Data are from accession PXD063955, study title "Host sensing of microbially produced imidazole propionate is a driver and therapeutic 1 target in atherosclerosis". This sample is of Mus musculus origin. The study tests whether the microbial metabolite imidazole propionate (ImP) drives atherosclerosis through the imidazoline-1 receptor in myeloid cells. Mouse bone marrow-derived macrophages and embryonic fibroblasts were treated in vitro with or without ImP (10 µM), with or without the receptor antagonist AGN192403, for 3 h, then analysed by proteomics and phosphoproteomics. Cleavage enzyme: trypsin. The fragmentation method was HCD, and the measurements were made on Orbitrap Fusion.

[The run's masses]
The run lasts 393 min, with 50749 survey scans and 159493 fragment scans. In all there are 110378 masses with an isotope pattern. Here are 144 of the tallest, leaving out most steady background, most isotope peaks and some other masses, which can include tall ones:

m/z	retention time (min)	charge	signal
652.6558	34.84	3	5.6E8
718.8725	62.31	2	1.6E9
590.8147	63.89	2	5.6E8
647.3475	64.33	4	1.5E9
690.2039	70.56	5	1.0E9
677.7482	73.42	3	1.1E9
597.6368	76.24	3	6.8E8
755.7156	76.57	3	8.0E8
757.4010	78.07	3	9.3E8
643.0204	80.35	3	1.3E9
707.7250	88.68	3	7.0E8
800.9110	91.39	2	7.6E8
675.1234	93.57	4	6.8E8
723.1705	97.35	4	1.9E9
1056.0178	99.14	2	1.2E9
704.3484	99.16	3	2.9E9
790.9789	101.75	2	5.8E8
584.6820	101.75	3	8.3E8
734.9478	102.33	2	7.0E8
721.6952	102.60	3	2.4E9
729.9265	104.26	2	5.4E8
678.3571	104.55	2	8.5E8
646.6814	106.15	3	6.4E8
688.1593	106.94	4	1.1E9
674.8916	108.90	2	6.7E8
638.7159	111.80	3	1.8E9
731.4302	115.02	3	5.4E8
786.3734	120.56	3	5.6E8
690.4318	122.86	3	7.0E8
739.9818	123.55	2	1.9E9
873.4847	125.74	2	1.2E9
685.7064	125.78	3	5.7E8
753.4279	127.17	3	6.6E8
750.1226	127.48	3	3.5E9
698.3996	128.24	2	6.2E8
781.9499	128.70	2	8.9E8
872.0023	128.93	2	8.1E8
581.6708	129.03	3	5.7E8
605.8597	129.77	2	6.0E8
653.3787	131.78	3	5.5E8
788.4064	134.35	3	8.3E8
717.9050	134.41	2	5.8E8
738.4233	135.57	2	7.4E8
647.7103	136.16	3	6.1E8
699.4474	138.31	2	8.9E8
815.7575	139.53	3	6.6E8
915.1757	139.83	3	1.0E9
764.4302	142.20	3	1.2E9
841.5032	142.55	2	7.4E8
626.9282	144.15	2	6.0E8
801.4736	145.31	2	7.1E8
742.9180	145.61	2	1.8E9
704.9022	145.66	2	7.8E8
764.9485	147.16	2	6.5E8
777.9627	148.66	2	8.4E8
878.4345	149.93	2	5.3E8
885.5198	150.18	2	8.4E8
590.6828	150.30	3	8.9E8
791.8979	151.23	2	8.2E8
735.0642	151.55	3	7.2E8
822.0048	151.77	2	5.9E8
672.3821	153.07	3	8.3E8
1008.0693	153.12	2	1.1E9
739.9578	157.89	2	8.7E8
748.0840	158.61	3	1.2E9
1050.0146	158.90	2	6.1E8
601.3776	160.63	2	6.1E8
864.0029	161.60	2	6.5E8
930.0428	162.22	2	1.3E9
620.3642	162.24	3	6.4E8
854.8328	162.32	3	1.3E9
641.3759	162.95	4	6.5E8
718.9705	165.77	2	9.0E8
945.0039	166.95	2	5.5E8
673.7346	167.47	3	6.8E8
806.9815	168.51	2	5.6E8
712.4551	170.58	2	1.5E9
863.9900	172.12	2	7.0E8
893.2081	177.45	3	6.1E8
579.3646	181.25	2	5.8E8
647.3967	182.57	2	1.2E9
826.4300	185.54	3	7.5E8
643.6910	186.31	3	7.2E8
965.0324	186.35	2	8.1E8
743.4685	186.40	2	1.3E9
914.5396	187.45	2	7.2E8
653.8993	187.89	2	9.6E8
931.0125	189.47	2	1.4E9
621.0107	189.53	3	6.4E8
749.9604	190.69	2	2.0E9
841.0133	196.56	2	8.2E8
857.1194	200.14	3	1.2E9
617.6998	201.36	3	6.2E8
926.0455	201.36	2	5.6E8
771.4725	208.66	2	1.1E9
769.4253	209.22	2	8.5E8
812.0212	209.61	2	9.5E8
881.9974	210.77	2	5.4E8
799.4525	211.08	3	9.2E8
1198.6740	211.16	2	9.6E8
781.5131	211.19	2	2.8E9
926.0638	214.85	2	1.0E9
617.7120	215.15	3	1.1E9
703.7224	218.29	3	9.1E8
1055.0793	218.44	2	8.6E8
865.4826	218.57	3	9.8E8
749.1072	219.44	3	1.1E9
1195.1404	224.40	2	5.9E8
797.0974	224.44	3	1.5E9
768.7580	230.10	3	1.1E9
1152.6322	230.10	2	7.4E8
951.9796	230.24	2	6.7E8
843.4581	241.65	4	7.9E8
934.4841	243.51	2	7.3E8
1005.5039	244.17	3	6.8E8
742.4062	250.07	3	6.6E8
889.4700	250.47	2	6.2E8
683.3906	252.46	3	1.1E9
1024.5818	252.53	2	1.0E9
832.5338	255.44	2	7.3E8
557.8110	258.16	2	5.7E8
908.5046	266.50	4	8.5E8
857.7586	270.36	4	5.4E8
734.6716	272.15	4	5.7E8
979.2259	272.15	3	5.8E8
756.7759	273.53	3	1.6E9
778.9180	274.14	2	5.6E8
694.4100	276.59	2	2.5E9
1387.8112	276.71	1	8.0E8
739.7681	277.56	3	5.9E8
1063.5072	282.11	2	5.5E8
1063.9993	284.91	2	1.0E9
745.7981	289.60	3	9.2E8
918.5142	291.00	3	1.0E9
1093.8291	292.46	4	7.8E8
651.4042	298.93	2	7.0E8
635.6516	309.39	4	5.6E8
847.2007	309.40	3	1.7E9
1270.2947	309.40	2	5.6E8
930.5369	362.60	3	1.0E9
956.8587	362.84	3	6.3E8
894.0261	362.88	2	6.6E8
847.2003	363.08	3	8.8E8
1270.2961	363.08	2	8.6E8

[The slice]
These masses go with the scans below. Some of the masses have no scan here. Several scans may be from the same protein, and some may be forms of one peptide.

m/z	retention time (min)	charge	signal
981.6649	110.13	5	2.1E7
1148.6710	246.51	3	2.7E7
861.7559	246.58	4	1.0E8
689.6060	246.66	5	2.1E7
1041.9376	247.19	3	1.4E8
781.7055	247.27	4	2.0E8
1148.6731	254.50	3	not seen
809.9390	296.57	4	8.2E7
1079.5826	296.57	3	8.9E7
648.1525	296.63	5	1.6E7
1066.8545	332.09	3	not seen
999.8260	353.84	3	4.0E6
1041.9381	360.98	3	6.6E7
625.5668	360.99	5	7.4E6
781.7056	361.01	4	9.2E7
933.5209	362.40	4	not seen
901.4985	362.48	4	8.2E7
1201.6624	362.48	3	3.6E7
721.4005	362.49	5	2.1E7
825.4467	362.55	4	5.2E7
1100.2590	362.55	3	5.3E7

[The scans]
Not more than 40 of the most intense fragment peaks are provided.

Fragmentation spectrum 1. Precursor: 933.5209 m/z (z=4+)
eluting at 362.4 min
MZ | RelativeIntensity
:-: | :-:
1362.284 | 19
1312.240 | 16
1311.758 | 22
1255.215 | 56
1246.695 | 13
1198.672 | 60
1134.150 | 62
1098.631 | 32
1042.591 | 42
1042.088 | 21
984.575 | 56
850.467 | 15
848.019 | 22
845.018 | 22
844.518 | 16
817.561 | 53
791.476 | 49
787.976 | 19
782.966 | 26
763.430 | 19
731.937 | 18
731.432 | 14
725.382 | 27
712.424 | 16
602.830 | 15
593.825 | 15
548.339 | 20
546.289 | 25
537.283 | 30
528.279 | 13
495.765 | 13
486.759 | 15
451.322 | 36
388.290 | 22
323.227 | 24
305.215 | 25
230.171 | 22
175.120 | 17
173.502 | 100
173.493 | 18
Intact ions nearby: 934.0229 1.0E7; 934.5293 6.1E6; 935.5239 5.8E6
Labelled peaks: y1 (175.120), y4 (817.561), y11 2+ (791.476), y12 2+ (848.019), y14 2+ (984.575), y15 2+ (1042.088), y16 2+ (1098.631), y17 2+ (1134.150), y18 2+ (1198.672), y19 2+ (1255.215), y20 2+ (1311.758), y21 2+ (1362.284), b2 (548.339), b5 (763.430), b6 (850.467), y11-NH3 2+ (782.966), y19-NH3 2+ (1246.695), b8-H2O 2+ (495.765), b9-H2O 2+ (546.289), b10-H2O 2+ (602.830), intact tag (305.215), y15 2+ 13C (1042.591)
Ranking: {"K[+304.2071]DGSASGTTLLEALDC[+57.0215]ILPPTRPTDK[+304.2071]PLR": "confident"}

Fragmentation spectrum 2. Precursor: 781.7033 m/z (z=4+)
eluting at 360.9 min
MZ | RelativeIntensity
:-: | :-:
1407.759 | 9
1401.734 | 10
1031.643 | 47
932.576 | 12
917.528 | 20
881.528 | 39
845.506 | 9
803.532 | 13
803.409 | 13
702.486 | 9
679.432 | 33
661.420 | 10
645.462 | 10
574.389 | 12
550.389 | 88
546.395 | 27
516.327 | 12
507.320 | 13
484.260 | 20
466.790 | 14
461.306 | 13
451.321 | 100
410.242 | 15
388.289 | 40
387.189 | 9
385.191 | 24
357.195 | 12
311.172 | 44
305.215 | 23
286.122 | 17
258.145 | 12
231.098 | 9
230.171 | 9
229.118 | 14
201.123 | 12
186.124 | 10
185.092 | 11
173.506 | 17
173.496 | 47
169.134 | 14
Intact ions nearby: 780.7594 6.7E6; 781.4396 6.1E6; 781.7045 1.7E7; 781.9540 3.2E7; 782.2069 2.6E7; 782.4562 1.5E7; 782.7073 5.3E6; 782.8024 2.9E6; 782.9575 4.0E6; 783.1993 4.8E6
Labelled peaks: y1 (451.321), y2 (550.389), y3 (679.432), y5 (881.528), b2 (229.118), b4 (387.189), b7 (1031.643), b7 2+ (516.327), b15 2+ (917.528), y3-H2O (661.420), b7-H2O 2+ (507.320), a2 (201.123), internal-ET (231.098), internal-TGV (258.145), internal-PGM (286.122), internal-PVN (311.172), internal-PGMV (385.191), internal-PVNV (410.242), internal-PGMVV (484.260), internal-LK[+304.2071] (546.395), internal-VLK[+304.2071] (645.462), internal-GVLK[+304.2071] (702.486), intact tag (305.215)
Ranking: {"VETGVLK[+304.2071]PGMVVTFAPVNVTTEVK[+304.2071]": "probable"}

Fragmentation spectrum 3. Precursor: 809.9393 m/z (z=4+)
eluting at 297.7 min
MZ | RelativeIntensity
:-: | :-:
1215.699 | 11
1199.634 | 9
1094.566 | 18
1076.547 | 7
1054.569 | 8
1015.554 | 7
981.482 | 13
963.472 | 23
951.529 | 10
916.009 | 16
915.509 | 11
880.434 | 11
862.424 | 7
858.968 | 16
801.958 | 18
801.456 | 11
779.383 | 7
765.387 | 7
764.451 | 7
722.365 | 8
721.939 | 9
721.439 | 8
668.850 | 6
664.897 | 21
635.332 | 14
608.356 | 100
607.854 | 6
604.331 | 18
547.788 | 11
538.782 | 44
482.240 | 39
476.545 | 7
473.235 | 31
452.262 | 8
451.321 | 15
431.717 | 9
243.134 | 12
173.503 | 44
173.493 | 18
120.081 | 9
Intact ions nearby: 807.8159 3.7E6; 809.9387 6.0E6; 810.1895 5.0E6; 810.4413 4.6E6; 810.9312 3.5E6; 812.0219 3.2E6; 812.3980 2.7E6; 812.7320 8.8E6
Labelled peaks: y1 (451.321), y4 (764.451), y8 (1215.699), y8 2+ (608.356), y9 2+ (664.897), y10 2+ (721.439), y11 2+ (801.456), y12 2+ (858.968), y13 2+ (915.509), y15 2+ (1015.554), b4 (635.332), b5 (722.365), b6 (779.383), b7 (880.434), b8 (981.482), b9 (1094.566), y5-NH3 2+ (452.262), b7-H2O (862.424), b8-H2O (963.472), b9-H2O (1076.547), internal-LE (243.134), y10 2+ 13C (721.939), y11 2+ 13C (801.958), y13 2+ 13C (916.009)
Ranking: {"[+304.2071]-DGSASGTTLLEALDC[+57.0215]ILPPTRPTDK[+304.2071]": "confident"}

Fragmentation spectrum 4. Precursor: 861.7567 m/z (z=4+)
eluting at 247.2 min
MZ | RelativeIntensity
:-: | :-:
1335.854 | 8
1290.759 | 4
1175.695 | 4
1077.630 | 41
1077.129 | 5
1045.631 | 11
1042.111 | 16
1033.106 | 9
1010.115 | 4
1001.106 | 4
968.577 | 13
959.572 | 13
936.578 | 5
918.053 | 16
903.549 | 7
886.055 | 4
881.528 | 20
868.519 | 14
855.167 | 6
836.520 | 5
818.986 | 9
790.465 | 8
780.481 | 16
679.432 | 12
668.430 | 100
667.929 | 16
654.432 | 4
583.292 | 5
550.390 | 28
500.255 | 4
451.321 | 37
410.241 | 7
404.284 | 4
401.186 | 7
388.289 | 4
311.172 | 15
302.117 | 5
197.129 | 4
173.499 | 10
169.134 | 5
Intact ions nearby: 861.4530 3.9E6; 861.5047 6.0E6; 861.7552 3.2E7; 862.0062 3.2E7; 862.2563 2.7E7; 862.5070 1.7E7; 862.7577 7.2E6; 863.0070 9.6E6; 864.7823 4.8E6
Compared with scan 2, this peptide measures about 320.21 Da heavier. Recurring here: that scan's y1, y2, y3 and y5. Moved by the same mass, divided by the ion's charge: that scan's b15 2+ to 1077.630.
Labelled peaks: y1 (451.321), y2 (550.390), y3 (679.432), y4 (780.481), y5 (881.528), y9 (1290.759), b1 (404.284), b5 (790.465), b6 (903.549), b7 (1335.854), b7 2+ (668.430), b10 2+ (818.986), b11 2+ (868.519), b12 2+ (918.053), b13 2+ (968.577), b14 2+ (1042.111), b15 2+ (1077.630), b17 2+ (1175.695), b13-H2O 2+ (959.572), b14-H2O 2+ (1033.106), internal-PV-CO (169.134), internal-PV (197.129), internal-PGM[+15.9949] (302.117), internal-PVN (311.172), internal-PGM[+15.9949]V (401.186), internal-PVNV (410.241), internal-PGM[+15.9949]VV (500.255)
Ranking: {"[+304.2071]-VETGVLK[+304.2071]PGM[+15.9949]VVTFAPVNVTTEVK[+304.2071]": "confident"}

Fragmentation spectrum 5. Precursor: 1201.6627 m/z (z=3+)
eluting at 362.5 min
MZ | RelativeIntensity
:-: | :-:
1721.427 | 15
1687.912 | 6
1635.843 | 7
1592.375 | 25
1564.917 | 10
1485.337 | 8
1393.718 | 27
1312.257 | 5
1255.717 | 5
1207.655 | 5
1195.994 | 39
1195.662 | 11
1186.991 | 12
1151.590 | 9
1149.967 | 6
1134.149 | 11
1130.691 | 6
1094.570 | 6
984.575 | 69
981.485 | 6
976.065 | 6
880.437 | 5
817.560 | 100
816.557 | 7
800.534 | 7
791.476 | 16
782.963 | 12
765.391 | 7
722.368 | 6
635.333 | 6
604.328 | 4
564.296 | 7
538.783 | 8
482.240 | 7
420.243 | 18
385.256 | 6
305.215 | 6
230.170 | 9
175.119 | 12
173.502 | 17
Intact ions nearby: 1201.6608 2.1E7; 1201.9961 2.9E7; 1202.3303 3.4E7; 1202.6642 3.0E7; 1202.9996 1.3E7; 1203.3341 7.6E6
Relative to scan 1, the neutral mass is about 128.09 Da lighter. Shared peaks include that scan's y1, y4, y11 2+, y14 2+ and y17 2+. Shifted by that mass: that scan's b2 to 420.243 (b1 here), b5 to 635.333 (b4 here), b6 to 722.368 (b5 here).
Labelled peaks: y1 (175.119), y3 (385.256), y4 (817.560), y7 (1130.691), y11 2+ (791.476), y14 2+ (984.575), y17 2+ (1134.149), y27 2+ (1592.375), b1 (420.243), b3 (564.296), b4 (635.333), b5 (722.368), b7 (880.437), b8 (981.485), b9 (1094.570), b10 (1207.655), b14 (1635.843), b24 2+ (1393.718), y4-NH3 (800.534), y11-NH3 (1564.917), y11-NH3 2+ (782.963), y14-NH3 2+ (976.065), precursor-H2O 3+ (1195.662), precursor-NH3 3+ (1195.994), intact tag (305.215)
Ranking: {"[+304.2071]-DGSASGTTLLEALDC[+57.0215]ILPPTRPTDK[+304.2071]PLR": "confident"}

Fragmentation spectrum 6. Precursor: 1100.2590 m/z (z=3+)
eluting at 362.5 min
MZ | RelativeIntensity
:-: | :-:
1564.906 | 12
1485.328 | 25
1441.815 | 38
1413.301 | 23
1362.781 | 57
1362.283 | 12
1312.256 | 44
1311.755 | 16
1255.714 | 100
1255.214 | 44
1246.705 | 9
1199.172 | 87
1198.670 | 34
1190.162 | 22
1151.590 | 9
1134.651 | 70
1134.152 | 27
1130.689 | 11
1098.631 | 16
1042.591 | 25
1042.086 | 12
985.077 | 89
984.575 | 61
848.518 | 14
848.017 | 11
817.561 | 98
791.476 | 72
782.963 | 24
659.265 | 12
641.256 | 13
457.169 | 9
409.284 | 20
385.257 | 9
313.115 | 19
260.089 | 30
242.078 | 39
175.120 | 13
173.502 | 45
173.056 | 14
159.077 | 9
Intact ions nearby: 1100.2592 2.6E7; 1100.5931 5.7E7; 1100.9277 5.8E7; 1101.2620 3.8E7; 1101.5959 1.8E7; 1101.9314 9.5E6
Compared with scan 5, the neutral mass is about 304.21 Da lighter. The peaks in common include scan 5's y1, y3, y4, y7, y11 2+, y14 2+ and y17 2+. Shifted by that mass: that scan's b3 to 260.089.
Labelled peaks: y1 (175.120), y3 (385.257), y4 (817.561), y4 2+ (409.284), y7 (1130.689), y11 2+ (791.476), y12 2+ (848.017), y14 2+ (984.575), y15 2+ (1042.086), y16 2+ (1098.631), y17 2+ (1134.152), y18 2+ (1198.670), y19 2+ (1255.214), y20 2+ (1311.755), y21 2+ (1362.283), b2 (173.056), b3 (260.089), y11-NH3 (1564.906), y11-NH3 2+ (782.963), y18-NH3 2+ (1190.162), y19-NH3 2+ (1246.705), b3-H2O (242.078), b4-H2O (313.115), b6-H2O (457.169), b8-H2O (659.265), internal-SA (159.077), y12 2+ 13C (848.518), y14 2+ 13C (985.077), y15 2+ 13C (1042.591), y17 2+ 13C (1134.651), y18 2+ 13C (1199.172), y19 2+ 13C (1255.714), y20 2+ 13C (1312.256)
Ranking: {"DGSASGTTLLEALDC[+57.0215]ILPPTRPTDK[+304.2071]PLR": "confident"}

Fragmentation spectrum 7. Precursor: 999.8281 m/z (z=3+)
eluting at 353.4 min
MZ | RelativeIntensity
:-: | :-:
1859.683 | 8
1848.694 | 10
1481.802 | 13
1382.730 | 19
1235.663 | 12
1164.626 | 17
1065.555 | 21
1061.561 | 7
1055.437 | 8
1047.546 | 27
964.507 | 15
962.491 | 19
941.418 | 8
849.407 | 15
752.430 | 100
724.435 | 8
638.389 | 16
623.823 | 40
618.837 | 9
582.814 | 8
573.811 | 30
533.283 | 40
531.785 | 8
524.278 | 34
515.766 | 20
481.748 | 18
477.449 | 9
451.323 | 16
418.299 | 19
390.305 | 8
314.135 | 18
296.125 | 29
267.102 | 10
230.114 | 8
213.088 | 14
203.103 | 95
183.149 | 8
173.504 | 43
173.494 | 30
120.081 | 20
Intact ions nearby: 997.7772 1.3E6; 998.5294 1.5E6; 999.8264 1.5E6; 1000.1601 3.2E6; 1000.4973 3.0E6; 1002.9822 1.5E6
Labelled peaks: y2 (203.103), b1 (418.299), b3 (638.389), b4 (752.430), b6 (964.507), b7 (1065.555), b8 (1164.626), b9 (1235.663), b10 (1382.730), b11 (1481.802), y3-H2O (314.135), b7-H2O (1047.546), a1 (390.305), a4 (724.435), internal-PD (213.088), Imm-F (120.081)
Ranking: {"[+304.2071]-IGYNPDTVAFVPISGWNGDNMLEPS": "probable"}

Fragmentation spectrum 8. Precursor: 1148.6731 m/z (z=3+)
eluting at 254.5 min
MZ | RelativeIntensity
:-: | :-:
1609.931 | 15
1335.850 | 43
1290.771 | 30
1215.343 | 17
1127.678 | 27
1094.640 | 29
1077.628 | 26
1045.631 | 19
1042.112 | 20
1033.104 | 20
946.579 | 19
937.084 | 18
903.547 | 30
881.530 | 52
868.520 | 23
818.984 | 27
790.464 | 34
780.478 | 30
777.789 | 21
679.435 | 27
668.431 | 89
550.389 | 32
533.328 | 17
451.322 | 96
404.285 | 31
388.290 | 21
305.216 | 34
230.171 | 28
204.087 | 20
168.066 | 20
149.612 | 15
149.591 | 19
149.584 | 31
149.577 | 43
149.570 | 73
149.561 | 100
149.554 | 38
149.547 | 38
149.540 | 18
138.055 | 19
The same neutral mass as scan 4, in a different charge state, but 7 min later. The peaks in common include scan 4's b14 2+, b15 2+, y1, y2, y3, y4, y5 and y9.
Labelled peaks: y1 (451.322), y2 (550.389), y3 (679.435), y4 (780.478), y5 (881.530), y7 (1094.640), y9 (1290.771), y12 (1609.931), b1 (404.285), b2 (533.328), b5 (790.464), b6 (903.547), b7 (1335.850), b7 2+ (668.431), b10 2+ (818.984), b11 2+ (868.520), b14 2+ (1042.112), b15 2+ (1077.628), b14-H2O 2+ (1033.104), intact tag (305.216)
Ranking: {"[+304.2071]-VETGVLK[+304.2071]PGM[+15.9949]VVTFAPVNVTTEVK[+304.2071]": "confident"}

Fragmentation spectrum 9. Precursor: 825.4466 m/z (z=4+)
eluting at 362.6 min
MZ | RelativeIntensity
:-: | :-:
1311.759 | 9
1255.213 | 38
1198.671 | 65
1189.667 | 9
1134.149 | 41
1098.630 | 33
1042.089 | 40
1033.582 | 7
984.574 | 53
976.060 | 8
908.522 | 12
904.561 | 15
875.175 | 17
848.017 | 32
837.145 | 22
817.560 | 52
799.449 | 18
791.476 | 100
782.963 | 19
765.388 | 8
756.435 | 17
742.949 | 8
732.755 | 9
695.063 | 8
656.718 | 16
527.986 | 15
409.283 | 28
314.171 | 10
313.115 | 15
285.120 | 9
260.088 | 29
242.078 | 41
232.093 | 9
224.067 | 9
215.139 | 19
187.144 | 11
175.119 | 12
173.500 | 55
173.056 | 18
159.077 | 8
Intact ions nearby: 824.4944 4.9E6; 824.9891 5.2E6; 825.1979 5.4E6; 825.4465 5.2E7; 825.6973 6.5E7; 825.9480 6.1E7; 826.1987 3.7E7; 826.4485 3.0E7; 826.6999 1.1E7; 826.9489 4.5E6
The same neutral mass as scan 6, at another charge and at about the same time. Shared peaks include scan 6's y12 2+, y14 2+, y15 2+, y16 2+, y17 2+, y18 2+, y19 2+ and y20 2+.
Labelled peaks: y1 (175.119), y4 (817.560), y4 2+ (409.283), y10 2+ (742.949), y11 2+ (791.476), y11 3+ (527.986), y12 2+ (848.017), y13 2+ (904.561), y14 2+ (984.574), y14 3+ (656.718), y15 2+ (1042.089), y15 3+ (695.063), y16 2+ (1098.630), y16 3+ (732.755), y17 2+ (1134.149), y17 3+ (756.435), y18 2+ (1198.671), y18 3+ (799.449), y19 2+ (1255.213), y19 3+ (837.145), y20 2+ (1311.759), y21 3+ (908.522), b2 (173.056), b3 (260.088), y11-NH3 2+ (782.963), y14-NH3 2+ (976.060), y15-NH3 2+ (1033.582), y18-H2O 2+ (1189.667), b3-H2O (242.078), b4-H2O (313.115), a3 (232.093), internal-SA (159.077), internal-TL-CO (187.144), internal-TL (215.139), internal-LEA (314.171)
Ranking: {"DGSASGTTLLEALDC[+57.0215]ILPPTRPTDK[+304.2071]PLR": "confident"}

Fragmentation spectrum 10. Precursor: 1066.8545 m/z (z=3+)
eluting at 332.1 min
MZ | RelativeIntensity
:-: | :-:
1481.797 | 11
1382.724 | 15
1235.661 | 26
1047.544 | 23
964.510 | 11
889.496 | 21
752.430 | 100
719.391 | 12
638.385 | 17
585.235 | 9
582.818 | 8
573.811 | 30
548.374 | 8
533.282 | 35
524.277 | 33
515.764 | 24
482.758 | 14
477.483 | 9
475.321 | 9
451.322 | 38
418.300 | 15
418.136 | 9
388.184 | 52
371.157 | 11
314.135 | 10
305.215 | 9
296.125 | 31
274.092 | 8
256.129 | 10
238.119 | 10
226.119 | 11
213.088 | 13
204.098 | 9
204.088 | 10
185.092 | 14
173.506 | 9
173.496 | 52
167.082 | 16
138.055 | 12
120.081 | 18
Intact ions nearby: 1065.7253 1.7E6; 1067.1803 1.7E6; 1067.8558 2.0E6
Against scan 7, the neutral mass is about 201.08 Da heavier. Recurring here: scan 7's b1, b3, b4, b6, b9, b10 and b11.
Labelled peaks: y2 (204.098), y4 (388.184), b1 (418.300), b2 (475.321), b3 (638.385), b4 (752.430), b6 (964.510), b9 (1235.661), b10 (1382.724), b11 (1481.797), y4-NH3 (371.157), b7-H2O (1047.544), internal-PS-H2O (167.082), internal-PS (185.092), internal-PD (213.088), internal-PSA-H2O (238.119), internal-PSA (256.129), internal-PDT-H2O (296.125), internal-PDT (314.135), Imm-F (120.081), intact tag (305.215)
Ranking: {"[+304.2071]-IGYNPDTVAFVPISGWNGDNM[+15.9949]LEPSAN": "probable"}

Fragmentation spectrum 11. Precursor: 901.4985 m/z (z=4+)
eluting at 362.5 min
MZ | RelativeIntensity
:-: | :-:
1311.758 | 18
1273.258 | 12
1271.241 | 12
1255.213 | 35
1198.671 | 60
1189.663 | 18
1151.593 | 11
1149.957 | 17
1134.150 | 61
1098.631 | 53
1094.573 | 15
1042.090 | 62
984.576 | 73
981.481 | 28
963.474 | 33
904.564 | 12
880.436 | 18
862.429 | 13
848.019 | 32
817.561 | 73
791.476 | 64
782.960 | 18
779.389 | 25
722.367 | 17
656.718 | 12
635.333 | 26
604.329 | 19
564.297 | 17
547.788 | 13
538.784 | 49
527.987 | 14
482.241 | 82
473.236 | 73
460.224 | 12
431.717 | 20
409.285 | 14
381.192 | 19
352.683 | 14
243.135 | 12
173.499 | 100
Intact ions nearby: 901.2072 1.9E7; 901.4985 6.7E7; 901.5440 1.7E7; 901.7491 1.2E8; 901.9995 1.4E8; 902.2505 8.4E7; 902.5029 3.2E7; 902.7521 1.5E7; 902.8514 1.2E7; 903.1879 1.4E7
Same neutral mass as scan 5, in a different charge state and at about the same time. Recurring here: scan 5's b5, b7, b8, b9, y4, y11 2+, y14 2+ and y17 2+.
Labelled peaks: y4 (817.561), y4 2+ (409.285), y11 2+ (791.476), y11 3+ (527.987), y12 2+ (848.019), y13 2+ (904.564), y14 2+ (984.576), y14 3+ (656.718), y15 2+ (1042.090), y16 2+ (1098.631), y17 2+ (1134.150), y18 2+ (1198.671), y19 2+ (1255.213), y20 2+ (1311.758), b3 (564.297), b4 (635.333), b5 (722.367), b6 (779.389), b7 (880.436), b8 (981.481), b9 (1094.573), y11-NH3 2+ (782.960), y18-H2O 2+ (1189.663), b7-H2O (862.429), b8-H2O (963.474), internal-LE (243.135)
Ranking: {"[+304.2071]-DGSASGTTLLEALDC[+57.0215]ILPPTRPTDK[+304.2071]PLR": "confident"}

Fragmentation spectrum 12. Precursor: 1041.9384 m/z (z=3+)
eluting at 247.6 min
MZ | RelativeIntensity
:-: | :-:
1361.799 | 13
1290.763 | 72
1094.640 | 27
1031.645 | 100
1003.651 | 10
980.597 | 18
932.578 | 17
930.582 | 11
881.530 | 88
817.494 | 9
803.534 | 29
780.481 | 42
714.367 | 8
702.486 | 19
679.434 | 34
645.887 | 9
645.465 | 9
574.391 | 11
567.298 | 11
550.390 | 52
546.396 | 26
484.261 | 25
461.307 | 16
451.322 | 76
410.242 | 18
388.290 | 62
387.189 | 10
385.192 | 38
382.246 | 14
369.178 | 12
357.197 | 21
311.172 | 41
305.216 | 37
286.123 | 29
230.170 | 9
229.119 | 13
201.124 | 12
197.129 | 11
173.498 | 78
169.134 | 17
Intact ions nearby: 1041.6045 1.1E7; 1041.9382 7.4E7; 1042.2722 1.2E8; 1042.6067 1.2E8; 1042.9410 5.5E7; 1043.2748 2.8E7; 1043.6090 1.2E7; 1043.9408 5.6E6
The same neutral mass as scan 2, in a different charge state, but 113 min earlier. Recurring here: scan 2's b2, b4, b7, y1, y2, y3 and y5.
Labelled peaks: y1 (451.322), y2 (550.390), y3 (679.434), y4 (780.481), y5 (881.530), y6 (980.597), y7 (1094.640), y9 (1290.763), y9 2+ (645.887), y10 (1361.799), b2 (229.119), b4 (387.189), b7 (1031.645), b4-H2O (369.178), a2 (201.124), a7 (1003.651), internal-PV-CO (169.134), internal-PV (197.129), internal-PGM (286.123), internal-PVN (311.172), internal-PGMV (385.192), internal-PVNV (410.242), internal-PGMVV (484.261), internal-LK[+304.2071] (546.396), internal-VLK[+304.2071] (645.465), internal-GVLK[+304.2071] (702.486), intact tag (305.216)
Ranking: {"VETGVLK[+304.2071]PGMVVTFAPVNVTTEVK[+304.2071]": "confident"}

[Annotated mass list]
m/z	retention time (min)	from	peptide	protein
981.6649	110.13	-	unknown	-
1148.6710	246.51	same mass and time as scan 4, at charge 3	[+304.2071]-VETGVLK[+304.2071]PGM[+15.9949]VVTFAPVNVTTEVK[+304.2071]	Eef1a1
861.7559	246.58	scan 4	[+304.2071]-VETGVLK[+304.2071]PGM[+15.9949]VVTFAPVNVTTEVK[+304.2071]	Eef1a1
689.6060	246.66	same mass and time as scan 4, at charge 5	[+304.2071]-VETGVLK[+304.2071]PGM[+15.9949]VVTFAPVNVTTEVK[+304.2071]	Eef1a1
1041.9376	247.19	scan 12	VETGVLK[+304.2071]PGMVVTFAPVNVTTEVK[+304.2071]	Eef1a1
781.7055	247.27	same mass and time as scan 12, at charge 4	VETGVLK[+304.2071]PGMVVTFAPVNVTTEVK[+304.2071]	Eef1a1
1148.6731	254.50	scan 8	[+304.2071]-VETGVLK[+304.2071]PGM[+15.9949]VVTFAPVNVTTEVK[+304.2071]	Eef1a1
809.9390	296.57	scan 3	[+304.2071]-DGSASGTTLLEALDC[+57.0215]ILPPTRPTDK[+304.2071]	Eef1a1
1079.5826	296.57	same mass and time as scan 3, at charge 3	[+304.2071]-DGSASGTTLLEALDC[+57.0215]ILPPTRPTDK[+304.2071]	Eef1a1
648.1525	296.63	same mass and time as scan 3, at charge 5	[+304.2071]-DGSASGTTLLEALDC[+57.0215]ILPPTRPTDK[+304.2071]	Eef1a1
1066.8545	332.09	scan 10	[+304.2071]-IGYNPDTVAFVPISGWNGDNM[+15.9949]LEPSAN	Eef1a1
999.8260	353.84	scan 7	[+304.2071]-IGYNPDTVAFVPISGWNGDNMLEPS	Eef1a1
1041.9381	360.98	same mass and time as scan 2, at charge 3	VETGVLK[+304.2071]PGMVVTFAPVNVTTEVK[+304.2071]	Eef1a1
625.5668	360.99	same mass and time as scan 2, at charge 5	VETGVLK[+304.2071]PGMVVTFAPVNVTTEVK[+304.2071]	Eef1a1
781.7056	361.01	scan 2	VETGVLK[+304.2071]PGMVVTFAPVNVTTEVK[+304.2071]	Eef1a1
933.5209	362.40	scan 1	K[+304.2071]DGSASGTTLLEALDC[+57.0215]ILPPTRPTDK[+304.2071]PLR	Eef1a1
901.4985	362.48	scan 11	[+304.2071]-DGSASGTTLLEALDC[+57.0215]ILPPTRPTDK[+304.2071]PLR	Eef1a1
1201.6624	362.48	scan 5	[+304.2071]-DGSASGTTLLEALDC[+57.0215]ILPPTRPTDK[+304.2071]PLR	Eef1a1
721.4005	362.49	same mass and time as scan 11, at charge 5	[+304.2071]-DGSASGTTLLEALDC[+57.0215]ILPPTRPTDK[+304.2071]PLR	Eef1a1
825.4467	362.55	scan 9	DGSASGTTLLEALDC[+57.0215]ILPPTRPTDK[+304.2071]PLR	Eef1a1
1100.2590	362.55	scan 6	DGSASGTTLLEALDC[+57.0215]ILPPTRPTDK[+304.2071]PLR	Eef1a1

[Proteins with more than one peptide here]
- Scans 1, 2, 3, 4, 5, 6, 7, 8, 9, 10, 11 and 12: 6 peptides of Elongation factor 1-alpha 1 (Eef1a1, P10126). These scans cover residues 181-207, 219-247 and 267-290 of its 462 residues.